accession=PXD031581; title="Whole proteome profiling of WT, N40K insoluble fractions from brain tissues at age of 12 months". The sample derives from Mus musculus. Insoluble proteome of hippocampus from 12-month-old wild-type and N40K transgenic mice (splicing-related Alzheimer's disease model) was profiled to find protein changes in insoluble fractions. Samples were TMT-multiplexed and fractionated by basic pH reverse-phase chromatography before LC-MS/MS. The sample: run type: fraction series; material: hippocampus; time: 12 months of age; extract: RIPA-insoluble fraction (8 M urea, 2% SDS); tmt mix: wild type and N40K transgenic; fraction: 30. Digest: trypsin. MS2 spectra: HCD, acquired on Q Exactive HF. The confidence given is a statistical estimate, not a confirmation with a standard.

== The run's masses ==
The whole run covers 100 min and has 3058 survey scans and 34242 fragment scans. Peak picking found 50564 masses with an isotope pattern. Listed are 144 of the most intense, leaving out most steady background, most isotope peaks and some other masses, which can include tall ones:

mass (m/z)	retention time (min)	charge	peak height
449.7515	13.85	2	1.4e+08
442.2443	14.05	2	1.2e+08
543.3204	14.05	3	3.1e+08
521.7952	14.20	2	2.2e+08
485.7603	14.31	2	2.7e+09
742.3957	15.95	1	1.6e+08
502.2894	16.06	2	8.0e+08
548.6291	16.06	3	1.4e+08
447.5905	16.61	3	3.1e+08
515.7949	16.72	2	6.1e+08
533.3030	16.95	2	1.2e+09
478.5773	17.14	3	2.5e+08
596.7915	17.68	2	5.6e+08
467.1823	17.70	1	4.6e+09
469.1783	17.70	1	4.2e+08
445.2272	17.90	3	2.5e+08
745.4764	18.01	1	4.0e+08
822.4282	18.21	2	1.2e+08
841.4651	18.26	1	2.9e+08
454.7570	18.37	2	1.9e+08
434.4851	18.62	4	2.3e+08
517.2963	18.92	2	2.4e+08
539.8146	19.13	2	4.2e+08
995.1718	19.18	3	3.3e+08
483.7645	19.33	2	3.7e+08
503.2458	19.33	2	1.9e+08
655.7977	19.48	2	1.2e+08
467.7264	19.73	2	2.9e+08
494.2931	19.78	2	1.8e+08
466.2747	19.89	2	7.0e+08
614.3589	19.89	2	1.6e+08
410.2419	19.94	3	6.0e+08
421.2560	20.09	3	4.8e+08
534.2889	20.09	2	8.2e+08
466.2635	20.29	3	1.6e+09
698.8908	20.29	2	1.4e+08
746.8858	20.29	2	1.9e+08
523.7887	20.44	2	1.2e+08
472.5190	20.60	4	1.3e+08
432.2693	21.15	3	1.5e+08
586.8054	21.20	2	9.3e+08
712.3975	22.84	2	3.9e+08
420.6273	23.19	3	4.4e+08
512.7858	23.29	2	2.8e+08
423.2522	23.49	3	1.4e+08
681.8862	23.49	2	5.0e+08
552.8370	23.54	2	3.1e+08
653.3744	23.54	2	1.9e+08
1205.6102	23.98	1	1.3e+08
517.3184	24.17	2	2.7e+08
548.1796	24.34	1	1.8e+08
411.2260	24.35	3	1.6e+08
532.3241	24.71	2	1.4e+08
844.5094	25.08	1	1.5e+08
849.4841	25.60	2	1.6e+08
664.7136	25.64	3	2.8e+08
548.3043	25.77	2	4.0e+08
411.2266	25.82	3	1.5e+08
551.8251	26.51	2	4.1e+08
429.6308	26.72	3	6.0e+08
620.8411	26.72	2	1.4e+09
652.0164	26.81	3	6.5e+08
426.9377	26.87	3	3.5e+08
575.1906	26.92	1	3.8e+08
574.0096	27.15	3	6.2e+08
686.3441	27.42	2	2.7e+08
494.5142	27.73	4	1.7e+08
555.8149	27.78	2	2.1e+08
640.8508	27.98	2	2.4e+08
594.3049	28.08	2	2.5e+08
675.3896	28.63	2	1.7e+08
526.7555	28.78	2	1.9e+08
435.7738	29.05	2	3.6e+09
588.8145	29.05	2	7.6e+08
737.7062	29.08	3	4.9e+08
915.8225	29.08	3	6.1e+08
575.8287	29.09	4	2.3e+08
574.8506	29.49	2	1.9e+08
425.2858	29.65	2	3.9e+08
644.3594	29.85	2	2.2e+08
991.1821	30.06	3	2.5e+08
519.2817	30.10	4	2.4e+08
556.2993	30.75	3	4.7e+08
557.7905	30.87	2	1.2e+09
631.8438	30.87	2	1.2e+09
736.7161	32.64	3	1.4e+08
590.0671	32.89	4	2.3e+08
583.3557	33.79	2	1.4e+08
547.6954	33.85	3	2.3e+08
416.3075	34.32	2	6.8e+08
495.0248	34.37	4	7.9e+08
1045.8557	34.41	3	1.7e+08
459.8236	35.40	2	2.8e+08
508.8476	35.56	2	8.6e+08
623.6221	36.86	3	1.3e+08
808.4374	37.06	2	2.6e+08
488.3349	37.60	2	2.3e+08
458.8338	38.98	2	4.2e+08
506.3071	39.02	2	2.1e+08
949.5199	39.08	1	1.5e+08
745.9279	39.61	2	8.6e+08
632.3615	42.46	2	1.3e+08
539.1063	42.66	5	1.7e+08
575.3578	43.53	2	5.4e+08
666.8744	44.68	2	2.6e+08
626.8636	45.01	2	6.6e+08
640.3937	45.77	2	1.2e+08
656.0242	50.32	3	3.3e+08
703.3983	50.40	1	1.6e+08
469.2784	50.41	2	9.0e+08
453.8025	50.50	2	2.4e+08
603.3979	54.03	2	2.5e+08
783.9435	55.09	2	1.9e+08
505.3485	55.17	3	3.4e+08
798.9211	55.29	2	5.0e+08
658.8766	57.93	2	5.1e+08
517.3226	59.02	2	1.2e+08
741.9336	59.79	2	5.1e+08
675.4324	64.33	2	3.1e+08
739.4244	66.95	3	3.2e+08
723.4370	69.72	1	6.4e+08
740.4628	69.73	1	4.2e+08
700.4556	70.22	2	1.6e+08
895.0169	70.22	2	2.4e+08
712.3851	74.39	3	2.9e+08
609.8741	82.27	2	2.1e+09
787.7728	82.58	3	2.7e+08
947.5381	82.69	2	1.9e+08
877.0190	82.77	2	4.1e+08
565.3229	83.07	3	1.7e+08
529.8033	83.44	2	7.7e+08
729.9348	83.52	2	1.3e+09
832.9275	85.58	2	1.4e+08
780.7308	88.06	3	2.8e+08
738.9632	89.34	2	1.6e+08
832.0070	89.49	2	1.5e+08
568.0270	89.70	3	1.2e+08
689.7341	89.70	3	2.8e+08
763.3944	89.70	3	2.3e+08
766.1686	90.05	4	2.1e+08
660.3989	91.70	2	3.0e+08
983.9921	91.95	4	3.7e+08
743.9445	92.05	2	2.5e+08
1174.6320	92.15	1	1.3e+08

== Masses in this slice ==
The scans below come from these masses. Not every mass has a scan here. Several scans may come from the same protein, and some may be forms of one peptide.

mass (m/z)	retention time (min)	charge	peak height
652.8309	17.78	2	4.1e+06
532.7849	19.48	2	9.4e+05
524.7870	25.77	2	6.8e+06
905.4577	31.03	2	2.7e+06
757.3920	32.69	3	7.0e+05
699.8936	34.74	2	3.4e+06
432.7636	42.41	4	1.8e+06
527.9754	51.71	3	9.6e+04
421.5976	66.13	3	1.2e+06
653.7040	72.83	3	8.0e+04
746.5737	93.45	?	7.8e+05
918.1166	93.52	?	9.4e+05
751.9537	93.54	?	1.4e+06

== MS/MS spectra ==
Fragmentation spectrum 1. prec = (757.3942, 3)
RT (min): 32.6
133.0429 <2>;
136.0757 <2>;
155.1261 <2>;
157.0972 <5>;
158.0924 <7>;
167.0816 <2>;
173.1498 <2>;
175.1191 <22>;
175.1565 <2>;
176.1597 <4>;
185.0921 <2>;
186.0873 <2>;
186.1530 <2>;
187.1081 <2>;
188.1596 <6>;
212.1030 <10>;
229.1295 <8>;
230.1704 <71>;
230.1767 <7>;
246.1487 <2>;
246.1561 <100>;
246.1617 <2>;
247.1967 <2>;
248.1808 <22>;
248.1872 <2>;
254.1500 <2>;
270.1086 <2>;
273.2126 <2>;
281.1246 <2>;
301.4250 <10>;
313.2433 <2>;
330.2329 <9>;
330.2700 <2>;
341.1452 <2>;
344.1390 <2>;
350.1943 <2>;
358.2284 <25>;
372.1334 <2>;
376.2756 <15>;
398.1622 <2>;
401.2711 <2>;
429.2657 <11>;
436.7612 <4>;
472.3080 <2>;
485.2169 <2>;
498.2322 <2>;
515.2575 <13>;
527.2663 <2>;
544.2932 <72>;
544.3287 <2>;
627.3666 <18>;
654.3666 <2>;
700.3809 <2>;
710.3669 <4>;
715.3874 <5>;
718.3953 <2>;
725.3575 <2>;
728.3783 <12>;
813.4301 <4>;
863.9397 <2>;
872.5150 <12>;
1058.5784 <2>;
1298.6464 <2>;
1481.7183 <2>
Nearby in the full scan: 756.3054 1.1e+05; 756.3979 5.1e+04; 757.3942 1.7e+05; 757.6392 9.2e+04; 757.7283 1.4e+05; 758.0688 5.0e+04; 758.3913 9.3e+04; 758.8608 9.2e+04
Hits:
#1 (tmt)-QADPSPNC(cam)LADK(tmt)PGDAR (99%)
From: Potassium voltage-gated channel subfamily B member 2 (Kcnb2, A6H8H5)
What each peak is: {"175.1191": "y1", "246.1561": "y2", "515.2575": "y5", "872.5150": "y6", "436.7612": "y6^2", "1058.5784": "y8", "863.9397": "y14^2", "358.2284": "b1", "429.2657": "b2", "544.2932": "b3", "728.3783": "b5", "158.0924": "y1-NH3", "229.1295": "y2-NH3", "498.2322": "y5-NH3", "527.2663": "b3-NH3", "710.3669": "b5-H2O", "330.2329": "a1", "401.2711": "a2", "700.3809": "a5", "157.0972": "internal-PS-CO", "167.0816": "internal-PS-H2O", "185.0921": "internal-PS", "212.1030": "internal-PN", "270.1086": "internal-PGD", "341.1452": "internal-PGDA", "372.1334": "internal-PNC(cam)", "485.2169": "internal-PNC(cam)L", "544.3287": "internal-ADK(tmt)", "627.3666": "internal-DK(tmt)PG", "133.0429": "imm. C(cam)", "230.1704": "cleaved tag"}

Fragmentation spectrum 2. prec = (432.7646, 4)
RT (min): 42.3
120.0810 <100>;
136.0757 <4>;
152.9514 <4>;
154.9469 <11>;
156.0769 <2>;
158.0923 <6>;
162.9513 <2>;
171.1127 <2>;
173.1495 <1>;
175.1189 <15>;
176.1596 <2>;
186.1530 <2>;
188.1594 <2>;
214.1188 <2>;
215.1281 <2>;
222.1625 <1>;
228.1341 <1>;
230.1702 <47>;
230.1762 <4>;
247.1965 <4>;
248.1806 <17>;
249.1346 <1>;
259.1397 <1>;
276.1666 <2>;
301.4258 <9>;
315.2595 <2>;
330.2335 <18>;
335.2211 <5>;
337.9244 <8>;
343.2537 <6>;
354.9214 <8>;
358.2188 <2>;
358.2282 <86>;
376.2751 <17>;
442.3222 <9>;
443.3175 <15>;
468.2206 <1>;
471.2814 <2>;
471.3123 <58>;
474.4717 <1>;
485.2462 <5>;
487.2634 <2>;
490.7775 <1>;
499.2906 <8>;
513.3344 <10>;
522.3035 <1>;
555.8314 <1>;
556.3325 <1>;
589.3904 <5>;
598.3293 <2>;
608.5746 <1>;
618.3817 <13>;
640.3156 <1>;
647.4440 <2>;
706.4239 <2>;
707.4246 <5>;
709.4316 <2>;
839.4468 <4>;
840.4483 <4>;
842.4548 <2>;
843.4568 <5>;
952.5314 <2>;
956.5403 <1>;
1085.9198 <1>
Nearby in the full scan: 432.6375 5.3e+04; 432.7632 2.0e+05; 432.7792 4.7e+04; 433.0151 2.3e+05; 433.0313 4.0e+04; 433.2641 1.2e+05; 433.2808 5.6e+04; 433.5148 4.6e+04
Hits:
#1 (tmt)-QIFLGGVDRHK(tmt) (99%)
From: ADP/ATP translocase 1 (Slc25a4, P48962)
What each peak is: {"376.2751": "y1", "513.3344": "y2", "335.2211": "y3^2", "499.2906": "y7^2", "555.8314": "y8^2", "358.2282": "b1", "471.3123": "b2", "618.3817": "b3", "490.7775": "y7-NH3^2", "330.2335": "a1", "443.3175": "a2", "171.1127": "internal-LG", "214.1188": "internal-GGV", "228.1341": "internal-LGG", "120.0810": "imm. F", "230.1702": "cleaved tag", "556.3325": "y8^2 13C"}

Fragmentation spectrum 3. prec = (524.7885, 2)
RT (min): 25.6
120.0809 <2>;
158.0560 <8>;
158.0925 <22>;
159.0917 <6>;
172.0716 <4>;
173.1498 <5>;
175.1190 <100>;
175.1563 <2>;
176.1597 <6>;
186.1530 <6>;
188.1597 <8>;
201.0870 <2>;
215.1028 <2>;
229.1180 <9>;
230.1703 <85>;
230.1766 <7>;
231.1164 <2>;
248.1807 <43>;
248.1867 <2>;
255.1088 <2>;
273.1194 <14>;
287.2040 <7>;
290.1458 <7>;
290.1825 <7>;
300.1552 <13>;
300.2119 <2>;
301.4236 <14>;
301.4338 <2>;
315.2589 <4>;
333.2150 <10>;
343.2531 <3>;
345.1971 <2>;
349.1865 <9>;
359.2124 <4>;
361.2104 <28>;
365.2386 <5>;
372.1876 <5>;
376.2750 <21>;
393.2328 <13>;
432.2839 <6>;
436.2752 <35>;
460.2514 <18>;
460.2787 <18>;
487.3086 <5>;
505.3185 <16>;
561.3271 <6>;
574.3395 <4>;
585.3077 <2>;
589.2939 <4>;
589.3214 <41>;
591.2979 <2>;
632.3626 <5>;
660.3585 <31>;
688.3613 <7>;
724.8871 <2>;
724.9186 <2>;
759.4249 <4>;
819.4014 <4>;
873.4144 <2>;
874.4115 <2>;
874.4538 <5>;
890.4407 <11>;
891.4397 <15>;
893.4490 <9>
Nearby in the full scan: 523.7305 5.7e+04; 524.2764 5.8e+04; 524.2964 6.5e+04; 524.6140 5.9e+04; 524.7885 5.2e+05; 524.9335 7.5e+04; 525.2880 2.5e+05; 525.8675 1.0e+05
Hits:
#1 (tmt)-MVEAVDR (99%)
From: Protein ZNF365 (Znf365, Q8BG89)
What each peak is: {"175.1190": "y1", "290.1458": "y2", "460.2514": "y4", "589.2939": "y5", "688.3613": "y6", "361.2104": "b1", "460.2787": "b2", "589.3214": "b3", "660.3585": "b4", "759.4249": "b5", "874.4538": "b6", "158.0925": "y1-NH3", "273.1194": "y2-NH3", "372.1876": "y3-NH3", "333.2150": "a1", "432.2839": "a2", "561.3271": "a3", "632.3626": "a4", "201.0870": "internal-EA", "215.1028": "internal-VD", "229.1180": "internal-VE", "300.1552": "internal-VEA", "230.1703": "cleaved tag"}

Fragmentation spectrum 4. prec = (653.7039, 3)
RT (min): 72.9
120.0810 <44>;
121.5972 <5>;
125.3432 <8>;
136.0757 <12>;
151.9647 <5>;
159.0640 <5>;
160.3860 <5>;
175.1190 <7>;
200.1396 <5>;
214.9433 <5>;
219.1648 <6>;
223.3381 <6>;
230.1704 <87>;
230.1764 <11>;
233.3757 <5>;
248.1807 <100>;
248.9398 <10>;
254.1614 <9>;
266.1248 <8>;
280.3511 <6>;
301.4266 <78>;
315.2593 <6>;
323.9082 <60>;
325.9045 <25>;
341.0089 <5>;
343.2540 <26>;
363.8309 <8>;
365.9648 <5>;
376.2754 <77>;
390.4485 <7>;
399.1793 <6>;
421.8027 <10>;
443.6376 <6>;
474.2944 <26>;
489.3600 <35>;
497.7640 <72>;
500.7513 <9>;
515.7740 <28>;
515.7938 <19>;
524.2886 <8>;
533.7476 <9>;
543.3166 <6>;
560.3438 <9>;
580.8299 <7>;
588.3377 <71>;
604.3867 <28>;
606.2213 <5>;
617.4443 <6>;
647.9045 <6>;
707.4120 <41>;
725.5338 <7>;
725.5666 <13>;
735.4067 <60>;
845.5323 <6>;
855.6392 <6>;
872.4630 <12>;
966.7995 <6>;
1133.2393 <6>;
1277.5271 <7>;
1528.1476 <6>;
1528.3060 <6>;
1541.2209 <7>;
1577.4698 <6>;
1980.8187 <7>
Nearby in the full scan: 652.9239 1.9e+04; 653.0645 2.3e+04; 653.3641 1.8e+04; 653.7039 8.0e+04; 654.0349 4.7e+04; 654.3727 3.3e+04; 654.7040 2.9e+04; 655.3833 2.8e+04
Hits:
#1 (tmt)-LMNFHQNLQDIK(tmt) (98%)
From: Intraflagellar transport protein 56 (Ift56, Q8BS45)
What each peak is: {"376.2754": "y1", "489.3600": "y2", "604.3867": "y3", "845.5323": "y5", "343.2540": "b1", "474.2944": "b2", "588.3377": "b3", "735.4067": "b4", "872.4630": "b5", "315.2593": "a1", "560.3438": "a3", "707.4120": "a4", "399.1793": "internal-NFH", "120.0810": "imm. F", "230.1704": "cleaved tag"}

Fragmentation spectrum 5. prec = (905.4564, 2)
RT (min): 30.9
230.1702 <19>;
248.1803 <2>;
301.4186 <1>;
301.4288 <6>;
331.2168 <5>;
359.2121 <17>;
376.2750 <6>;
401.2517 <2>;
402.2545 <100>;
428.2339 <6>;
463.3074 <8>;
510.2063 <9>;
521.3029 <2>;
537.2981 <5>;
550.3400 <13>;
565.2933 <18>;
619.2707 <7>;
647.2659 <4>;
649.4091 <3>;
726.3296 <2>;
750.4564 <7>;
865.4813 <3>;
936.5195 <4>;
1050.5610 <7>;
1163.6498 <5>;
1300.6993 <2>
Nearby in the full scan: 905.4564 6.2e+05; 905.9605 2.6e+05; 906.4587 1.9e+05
Hits:
#1 (tmt)-EC(triox)HLNADTVSSK(tmt) (90%)
From: AP-2 complex subunit beta (Ap2b1, Q9DBG3)
What each peak is: {"376.2750": "y1", "463.3074": "y2", "550.3400": "y3", "649.4091": "y4", "750.4564": "y5", "865.4813": "y6", "936.5195": "y7", "1050.5610": "y8", "1163.6498": "y9", "1300.6993": "y10", "359.2121": "b1", "510.2063": "b2", "647.2659": "b3", "331.2168": "a1", "619.2707": "a3", "230.1702": "cleaved tag"}

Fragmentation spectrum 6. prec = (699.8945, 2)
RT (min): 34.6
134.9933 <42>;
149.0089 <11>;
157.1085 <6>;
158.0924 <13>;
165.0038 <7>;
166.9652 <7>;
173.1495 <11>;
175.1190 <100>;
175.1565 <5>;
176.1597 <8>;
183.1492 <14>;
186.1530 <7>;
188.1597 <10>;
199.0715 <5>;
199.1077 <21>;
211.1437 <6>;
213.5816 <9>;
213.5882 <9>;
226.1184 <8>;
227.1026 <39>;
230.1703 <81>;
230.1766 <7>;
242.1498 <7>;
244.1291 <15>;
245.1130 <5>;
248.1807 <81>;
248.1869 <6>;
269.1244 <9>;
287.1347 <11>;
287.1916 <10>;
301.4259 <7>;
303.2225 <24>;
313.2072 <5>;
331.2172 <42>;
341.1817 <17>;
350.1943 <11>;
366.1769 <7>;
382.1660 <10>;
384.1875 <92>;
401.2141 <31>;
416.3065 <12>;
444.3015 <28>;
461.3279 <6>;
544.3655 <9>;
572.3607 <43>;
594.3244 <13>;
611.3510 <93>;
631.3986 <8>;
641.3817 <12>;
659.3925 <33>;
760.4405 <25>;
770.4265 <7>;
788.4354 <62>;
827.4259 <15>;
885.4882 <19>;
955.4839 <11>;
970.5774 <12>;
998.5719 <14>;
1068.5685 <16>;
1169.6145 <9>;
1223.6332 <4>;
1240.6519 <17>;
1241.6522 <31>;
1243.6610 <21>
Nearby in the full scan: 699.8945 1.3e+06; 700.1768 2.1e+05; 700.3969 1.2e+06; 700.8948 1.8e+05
Hits:
#1 (tmt)-TLQSEPLPER (99%)
From: Double-stranded RNA-binding protein Staufen homolog 1 (Stau1, Q9Z108)
What each peak is: {"175.1190": "y1", "401.2141": "y3", "611.3510": "y5", "827.4259": "y7", "955.4839": "y8", "1068.5685": "y9", "331.2172": "b1", "444.3015": "b2", "572.3607": "b3", "659.3925": "b4", "788.4354": "b5", "885.4882": "b6", "998.5719": "b7", "157.1085": "y1-H2O", "158.0924": "y1-NH3", "287.1347": "y2-NH3", "384.1875": "y3-NH3", "594.3244": "y5-NH3", "641.3817": "b4-H2O", "770.4265": "b5-H2O", "303.2225": "a1", "416.3065": "a2", "544.3655": "a3", "631.3986": "a4", "760.4405": "a5", "970.5774": "a7", "183.1492": "internal-PL-CO", "199.1077": "internal-EP-CO", "211.1437": "internal-PL", "227.1026": "internal-EP", "242.1498": "internal-LQ", "230.1703": "cleaved tag"}

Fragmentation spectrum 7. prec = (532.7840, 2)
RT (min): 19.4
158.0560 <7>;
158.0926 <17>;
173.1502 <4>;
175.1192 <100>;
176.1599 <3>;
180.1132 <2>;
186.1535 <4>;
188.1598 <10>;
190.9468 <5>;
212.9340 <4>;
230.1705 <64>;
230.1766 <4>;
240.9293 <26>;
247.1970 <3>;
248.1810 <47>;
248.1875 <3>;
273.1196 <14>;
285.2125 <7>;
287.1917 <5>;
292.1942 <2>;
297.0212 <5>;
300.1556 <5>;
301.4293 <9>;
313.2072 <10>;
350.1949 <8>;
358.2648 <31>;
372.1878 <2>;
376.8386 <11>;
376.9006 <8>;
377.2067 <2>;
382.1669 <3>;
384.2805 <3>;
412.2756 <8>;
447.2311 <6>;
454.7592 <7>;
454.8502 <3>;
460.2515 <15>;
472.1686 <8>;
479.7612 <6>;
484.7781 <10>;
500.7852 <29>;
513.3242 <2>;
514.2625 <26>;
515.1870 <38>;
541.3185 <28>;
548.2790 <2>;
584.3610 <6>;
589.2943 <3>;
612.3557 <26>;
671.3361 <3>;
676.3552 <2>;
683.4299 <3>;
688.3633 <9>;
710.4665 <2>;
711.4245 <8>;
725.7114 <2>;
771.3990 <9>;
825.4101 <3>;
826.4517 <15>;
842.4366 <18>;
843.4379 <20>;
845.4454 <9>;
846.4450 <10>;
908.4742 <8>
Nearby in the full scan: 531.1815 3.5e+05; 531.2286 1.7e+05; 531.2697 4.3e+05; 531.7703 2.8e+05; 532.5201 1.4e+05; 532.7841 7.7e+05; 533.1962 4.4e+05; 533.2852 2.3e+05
Relative to scan 3, the neutral mass is about 15.99 Da heavier. The peaks in common include scan 3's y1, y4, y5 and y6. Shifted by that mass: that scan's b1 to 377.2067, b4 to 676.3552.
Hits:
#1 (tmt)-M(ox)VEAVDR (99%)
From: Protein ZNF365 (Znf365, Q8BG89)
What each peak is: {"175.1192": "y1", "460.2515": "y4", "589.2943": "y5", "688.3633": "y6", "377.2067": "b1", "676.3552": "b4", "158.0926": "y1-NH3", "273.1196": "y2-NH3", "372.1878": "y3-NH3", "671.3361": "y6-NH3", "412.2756": "b2-CH4SO", "541.3185": "b3-CH4SO", "612.3557": "b4-CH4SO", "711.4245": "b5-CH4SO", "826.4517": "b6-CH4SO", "500.7852": "p-CH4SO^2", "300.1556": "internal-VEA", "230.1705": "cleaved tag"}

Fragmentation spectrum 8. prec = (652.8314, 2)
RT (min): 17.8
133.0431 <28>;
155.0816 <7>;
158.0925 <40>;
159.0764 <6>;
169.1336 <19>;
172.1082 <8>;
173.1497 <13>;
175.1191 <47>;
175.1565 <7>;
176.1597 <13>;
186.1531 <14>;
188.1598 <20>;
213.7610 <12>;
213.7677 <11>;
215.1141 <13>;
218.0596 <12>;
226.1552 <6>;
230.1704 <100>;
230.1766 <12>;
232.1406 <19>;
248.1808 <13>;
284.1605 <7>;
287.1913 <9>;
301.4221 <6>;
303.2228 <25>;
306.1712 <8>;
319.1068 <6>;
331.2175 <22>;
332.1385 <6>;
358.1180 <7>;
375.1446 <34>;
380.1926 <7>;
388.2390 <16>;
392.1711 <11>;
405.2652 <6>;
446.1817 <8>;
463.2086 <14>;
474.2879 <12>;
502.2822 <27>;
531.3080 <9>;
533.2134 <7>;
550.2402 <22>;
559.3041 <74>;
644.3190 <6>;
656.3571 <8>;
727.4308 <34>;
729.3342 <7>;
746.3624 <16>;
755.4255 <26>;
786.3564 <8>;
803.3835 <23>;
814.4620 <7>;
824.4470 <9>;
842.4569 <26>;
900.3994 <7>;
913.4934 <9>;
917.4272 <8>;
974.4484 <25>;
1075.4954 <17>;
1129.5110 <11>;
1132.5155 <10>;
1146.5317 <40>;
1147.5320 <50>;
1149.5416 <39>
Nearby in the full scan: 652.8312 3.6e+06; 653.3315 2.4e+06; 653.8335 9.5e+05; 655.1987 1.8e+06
Hits:
#1 (tmt)-TGNGPVSAC(cam)GR (99%)
From: Double-stranded RNA-binding protein Staufen homolog 1 (Stau1, Q9Z108)
What each peak is: {"175.1191": "y1", "232.1406": "y2", "392.1711": "y3", "463.2086": "y4", "550.2402": "y5", "746.3624": "y7", "803.3835": "y8", "917.4272": "y9", "974.4484": "y10", "331.2175": "b1", "388.2390": "b2", "502.2822": "b3", "559.3041": "b4", "656.3571": "b5", "755.4255": "b6", "842.4569": "b7", "913.4934": "b8", "158.0925": "y1-NH3", "215.1141": "y2-NH3", "375.1446": "y3-NH3", "446.1817": "y4-NH3", "533.2134": "y5-NH3", "729.3342": "y7-NH3", "786.3564": "y8-NH3", "900.3994": "y9-NH3", "824.4470": "b7-H2O", "303.2228": "a1", "474.2879": "a3", "531.3080": "a4", "727.4308": "a6", "814.4620": "a7", "644.3190": "p-NH3^2", "155.0816": "internal-GP", "159.0764": "internal-SA", "218.0596": "internal-C(cam)G", "284.1605": "internal-PVS", "319.1068": "internal-SAC(cam)", "133.0431": "imm. C(cam)", "230.1704": "cleaved tag"}

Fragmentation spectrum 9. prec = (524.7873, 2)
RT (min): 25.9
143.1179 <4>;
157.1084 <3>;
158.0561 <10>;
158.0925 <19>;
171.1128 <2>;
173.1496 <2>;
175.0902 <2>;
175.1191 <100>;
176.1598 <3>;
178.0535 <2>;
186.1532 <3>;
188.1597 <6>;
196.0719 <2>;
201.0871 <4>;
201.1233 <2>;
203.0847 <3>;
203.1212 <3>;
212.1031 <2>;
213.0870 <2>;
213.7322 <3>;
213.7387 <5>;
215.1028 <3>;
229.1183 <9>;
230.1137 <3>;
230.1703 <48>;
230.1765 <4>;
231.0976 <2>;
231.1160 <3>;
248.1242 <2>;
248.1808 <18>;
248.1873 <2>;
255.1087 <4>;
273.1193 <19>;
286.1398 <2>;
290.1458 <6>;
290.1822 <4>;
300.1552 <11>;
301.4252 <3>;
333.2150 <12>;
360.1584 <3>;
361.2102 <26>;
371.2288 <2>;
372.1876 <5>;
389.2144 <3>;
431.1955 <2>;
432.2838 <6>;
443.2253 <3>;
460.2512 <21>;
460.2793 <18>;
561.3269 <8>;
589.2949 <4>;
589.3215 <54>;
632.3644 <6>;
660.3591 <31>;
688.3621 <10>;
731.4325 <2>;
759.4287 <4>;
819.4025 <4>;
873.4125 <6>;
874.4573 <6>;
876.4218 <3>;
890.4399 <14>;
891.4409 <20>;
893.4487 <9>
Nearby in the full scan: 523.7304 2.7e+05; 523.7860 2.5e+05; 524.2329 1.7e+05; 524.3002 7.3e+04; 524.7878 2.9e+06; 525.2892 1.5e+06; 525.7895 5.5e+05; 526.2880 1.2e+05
Same precursor as scan 3 and at about the same time. Shared peaks include that scan's b4, b5, b6, y1, y2, y4, y5 and y6.
Hits:
#1 (tmt)-MVEAVDR (99%)
From: Protein ZNF365 (Znf365, Q8BG89)
What each peak is: {"175.1191": "y1", "290.1458": "y2", "389.2144": "y3", "460.2512": "y4", "589.2949": "y5", "688.3621": "y6", "361.2102": "b1", "460.2793": "b2", "589.3215": "b3", "660.3591": "b4", "759.4287": "b5", "874.4573": "b6", "157.1084": "y1-H2O", "158.0925": "y1-NH3", "273.1193": "y2-NH3", "372.1876": "y3-NH3", "443.2253": "y4-NH3", "333.2150": "a1", "432.2838": "a2", "561.3269": "a3", "632.3644": "a4", "731.4325": "a5", "143.1179": "internal-AV-CO", "171.1128": "internal-AV", "201.0871": "internal-EA", "201.1233": "internal-VE-CO", "215.1028": "internal-VD", "229.1183": "internal-VE", "286.1398": "internal-AVD", "300.1552": "internal-VEA", "230.1703": "cleaved tag"}

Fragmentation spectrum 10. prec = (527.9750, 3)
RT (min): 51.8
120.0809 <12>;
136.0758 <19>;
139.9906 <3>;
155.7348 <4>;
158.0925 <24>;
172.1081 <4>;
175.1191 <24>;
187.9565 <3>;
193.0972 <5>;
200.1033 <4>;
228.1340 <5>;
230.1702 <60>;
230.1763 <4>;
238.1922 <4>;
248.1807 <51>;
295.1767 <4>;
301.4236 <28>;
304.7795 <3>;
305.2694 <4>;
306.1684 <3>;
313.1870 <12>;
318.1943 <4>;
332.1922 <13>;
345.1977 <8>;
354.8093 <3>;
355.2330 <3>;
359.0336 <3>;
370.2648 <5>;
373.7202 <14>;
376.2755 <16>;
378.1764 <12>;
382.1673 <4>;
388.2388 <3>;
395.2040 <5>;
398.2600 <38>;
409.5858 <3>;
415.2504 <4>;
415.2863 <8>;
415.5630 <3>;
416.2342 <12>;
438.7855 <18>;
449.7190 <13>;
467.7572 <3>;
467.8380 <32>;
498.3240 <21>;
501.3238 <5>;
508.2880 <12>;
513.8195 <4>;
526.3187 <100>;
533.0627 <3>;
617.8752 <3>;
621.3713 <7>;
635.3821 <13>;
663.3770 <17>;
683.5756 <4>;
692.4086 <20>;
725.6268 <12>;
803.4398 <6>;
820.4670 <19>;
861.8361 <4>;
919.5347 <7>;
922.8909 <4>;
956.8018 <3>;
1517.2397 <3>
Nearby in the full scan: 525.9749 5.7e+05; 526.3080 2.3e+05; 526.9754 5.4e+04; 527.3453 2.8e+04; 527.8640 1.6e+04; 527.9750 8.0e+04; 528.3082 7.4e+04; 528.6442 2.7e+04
Hits:
#1 (tmt)-PAQHVQALLGYR (99%)
From: Telomerase protein component 1 (Tep1, P97499)
What each peak is: {"175.1191": "y1", "395.2040": "y3", "508.2880": "y4", "621.3713": "y5", "692.4086": "y6", "820.4670": "y7", "919.5347": "y8", "398.2600": "b2", "526.3187": "b3", "663.3770": "b4", "332.1922": "b4^2", "158.0925": "y1-NH3", "378.1764": "y3-NH3", "803.4398": "y7-NH3", "370.2648": "a2", "498.3240": "a3", "635.3821": "a4", "172.1081": "internal-AQ-CO", "200.1033": "internal-AQ", "228.1340": "internal-VQ", "313.1870": "internal-QAL", "355.2330": "internal-ALLG", "136.0758": "imm. Y", "230.1702": "cleaved tag"}

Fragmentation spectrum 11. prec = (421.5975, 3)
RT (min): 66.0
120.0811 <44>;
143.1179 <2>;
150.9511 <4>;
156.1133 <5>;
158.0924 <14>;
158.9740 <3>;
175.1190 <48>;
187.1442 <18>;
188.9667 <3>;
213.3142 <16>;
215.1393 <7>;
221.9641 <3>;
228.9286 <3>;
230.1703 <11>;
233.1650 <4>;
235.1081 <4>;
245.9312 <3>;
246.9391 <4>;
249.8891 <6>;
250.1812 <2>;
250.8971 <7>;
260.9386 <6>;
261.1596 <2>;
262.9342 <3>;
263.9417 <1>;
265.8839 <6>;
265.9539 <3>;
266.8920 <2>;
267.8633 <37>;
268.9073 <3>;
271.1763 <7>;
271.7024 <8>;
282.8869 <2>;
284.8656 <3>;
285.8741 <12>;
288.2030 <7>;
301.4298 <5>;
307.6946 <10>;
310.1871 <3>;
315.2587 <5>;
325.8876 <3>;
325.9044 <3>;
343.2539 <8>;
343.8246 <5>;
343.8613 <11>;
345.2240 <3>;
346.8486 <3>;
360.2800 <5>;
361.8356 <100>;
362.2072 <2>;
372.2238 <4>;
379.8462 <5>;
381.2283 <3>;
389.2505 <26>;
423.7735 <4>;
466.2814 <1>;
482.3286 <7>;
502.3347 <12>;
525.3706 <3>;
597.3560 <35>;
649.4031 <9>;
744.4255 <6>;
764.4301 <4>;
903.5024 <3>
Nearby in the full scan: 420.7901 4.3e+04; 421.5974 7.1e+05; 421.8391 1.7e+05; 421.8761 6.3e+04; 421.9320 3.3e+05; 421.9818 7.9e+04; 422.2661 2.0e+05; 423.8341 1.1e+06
Hits:
#1 (tmt)-LRDFITLR (99%)
From: Ankyrin repeat domain-containing protein 13B (Ankrd13b, Q5F259) (or a close relative)
What each peak is: {"175.1190": "y1", "288.2030": "y2", "389.2505": "y3", "502.3347": "y4", "649.4031": "y5", "764.4301": "y6", "343.2539": "b1", "250.1812": "b2^2", "307.6946": "b3^2", "381.2283": "b4^2", "158.0924": "y1-NH3", "271.1763": "y2-NH3", "372.2238": "y3-NH3", "903.5024": "y7-NH3", "482.3286": "b2-NH3", "597.3560": "b3-NH3", "744.4255": "b4-NH3", "315.2587": "a1", "187.1442": "internal-IT-CO", "215.1393": "internal-IT", "233.1650": "internal-FI-CO", "261.1596": "internal-FI", "362.2072": "internal-FIT", "120.0811": "imm. F", "230.1703": "cleaved tag"}

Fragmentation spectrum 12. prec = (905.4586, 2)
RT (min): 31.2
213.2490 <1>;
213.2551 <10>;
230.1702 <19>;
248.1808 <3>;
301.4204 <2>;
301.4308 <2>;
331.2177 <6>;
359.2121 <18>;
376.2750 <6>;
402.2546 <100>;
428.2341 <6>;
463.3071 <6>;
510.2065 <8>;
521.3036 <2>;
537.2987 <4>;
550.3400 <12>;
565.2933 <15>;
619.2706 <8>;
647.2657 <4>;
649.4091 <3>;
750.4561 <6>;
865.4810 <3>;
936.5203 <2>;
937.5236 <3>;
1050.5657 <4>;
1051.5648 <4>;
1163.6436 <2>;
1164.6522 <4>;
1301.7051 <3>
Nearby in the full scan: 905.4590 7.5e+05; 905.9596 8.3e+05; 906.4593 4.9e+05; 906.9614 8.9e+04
Same precursor as scan 5 and at about the same time. Recurring here: scan 5's y2, y3, y4, y5, y6, y7, y8 and y9.
Hits:
#1 (tmt)-EC(triox)HLNADTVSSK(tmt) (90%)
From: AP-2 complex subunit beta (Ap2b1, Q9DBG3)
What each peak is: {"376.2750": "y1", "463.3071": "y2", "550.3400": "y3", "649.4091": "y4", "750.4561": "y5", "865.4810": "y6", "936.5203": "y7", "1050.5657": "y8", "1163.6436": "y9", "359.2121": "b1", "510.2065": "b2", "647.2657": "b3", "331.2177": "a1", "619.2706": "a3", "230.1702": "cleaved tag", "1051.5648": "y8 13C"}

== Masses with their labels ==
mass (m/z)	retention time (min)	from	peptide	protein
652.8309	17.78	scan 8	(tmt)-TGNGPVSAC(cam)GR	Stau1
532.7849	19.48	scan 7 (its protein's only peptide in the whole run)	(tmt)-M(ox)VEAVDR	Znf365 (rests on one peptide)
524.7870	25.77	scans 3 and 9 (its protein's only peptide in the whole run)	(tmt)-MVEAVDR	Znf365 (rests on one peptide)
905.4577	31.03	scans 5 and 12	(tmt)-EC(triox)HLNADTVSSK(tmt)	Ap2b1
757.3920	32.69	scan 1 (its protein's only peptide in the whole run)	(tmt)-QADPSPNC(cam)LADK(tmt)PGDAR	Kcnb2 (rests on one peptide)
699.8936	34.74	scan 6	(tmt)-TLQSEPLPER	Stau1
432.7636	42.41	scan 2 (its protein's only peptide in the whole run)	(tmt)-QIFLGGVDRHK(tmt)	Slc25a4 (rests on one peptide)
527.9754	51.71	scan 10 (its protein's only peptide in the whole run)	(tmt)-PAQHVQALLGYR	Tep1 (rests on one peptide)
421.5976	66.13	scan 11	(tmt)-LRDFITLR	Ankrd13b (or a close relative)
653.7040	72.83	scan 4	(tmt)-LMNFHQNLQDIK(tmt)	Ift56
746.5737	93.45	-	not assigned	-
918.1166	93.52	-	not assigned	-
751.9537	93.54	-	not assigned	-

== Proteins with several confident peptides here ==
- Scans 6 and 8: 2 peptides of Double-stranded RNA-binding protein Staufen homolog 1 (Stau1, Q9Z108). These scans cover residues 71-80 and 476-486 of its 487 residues.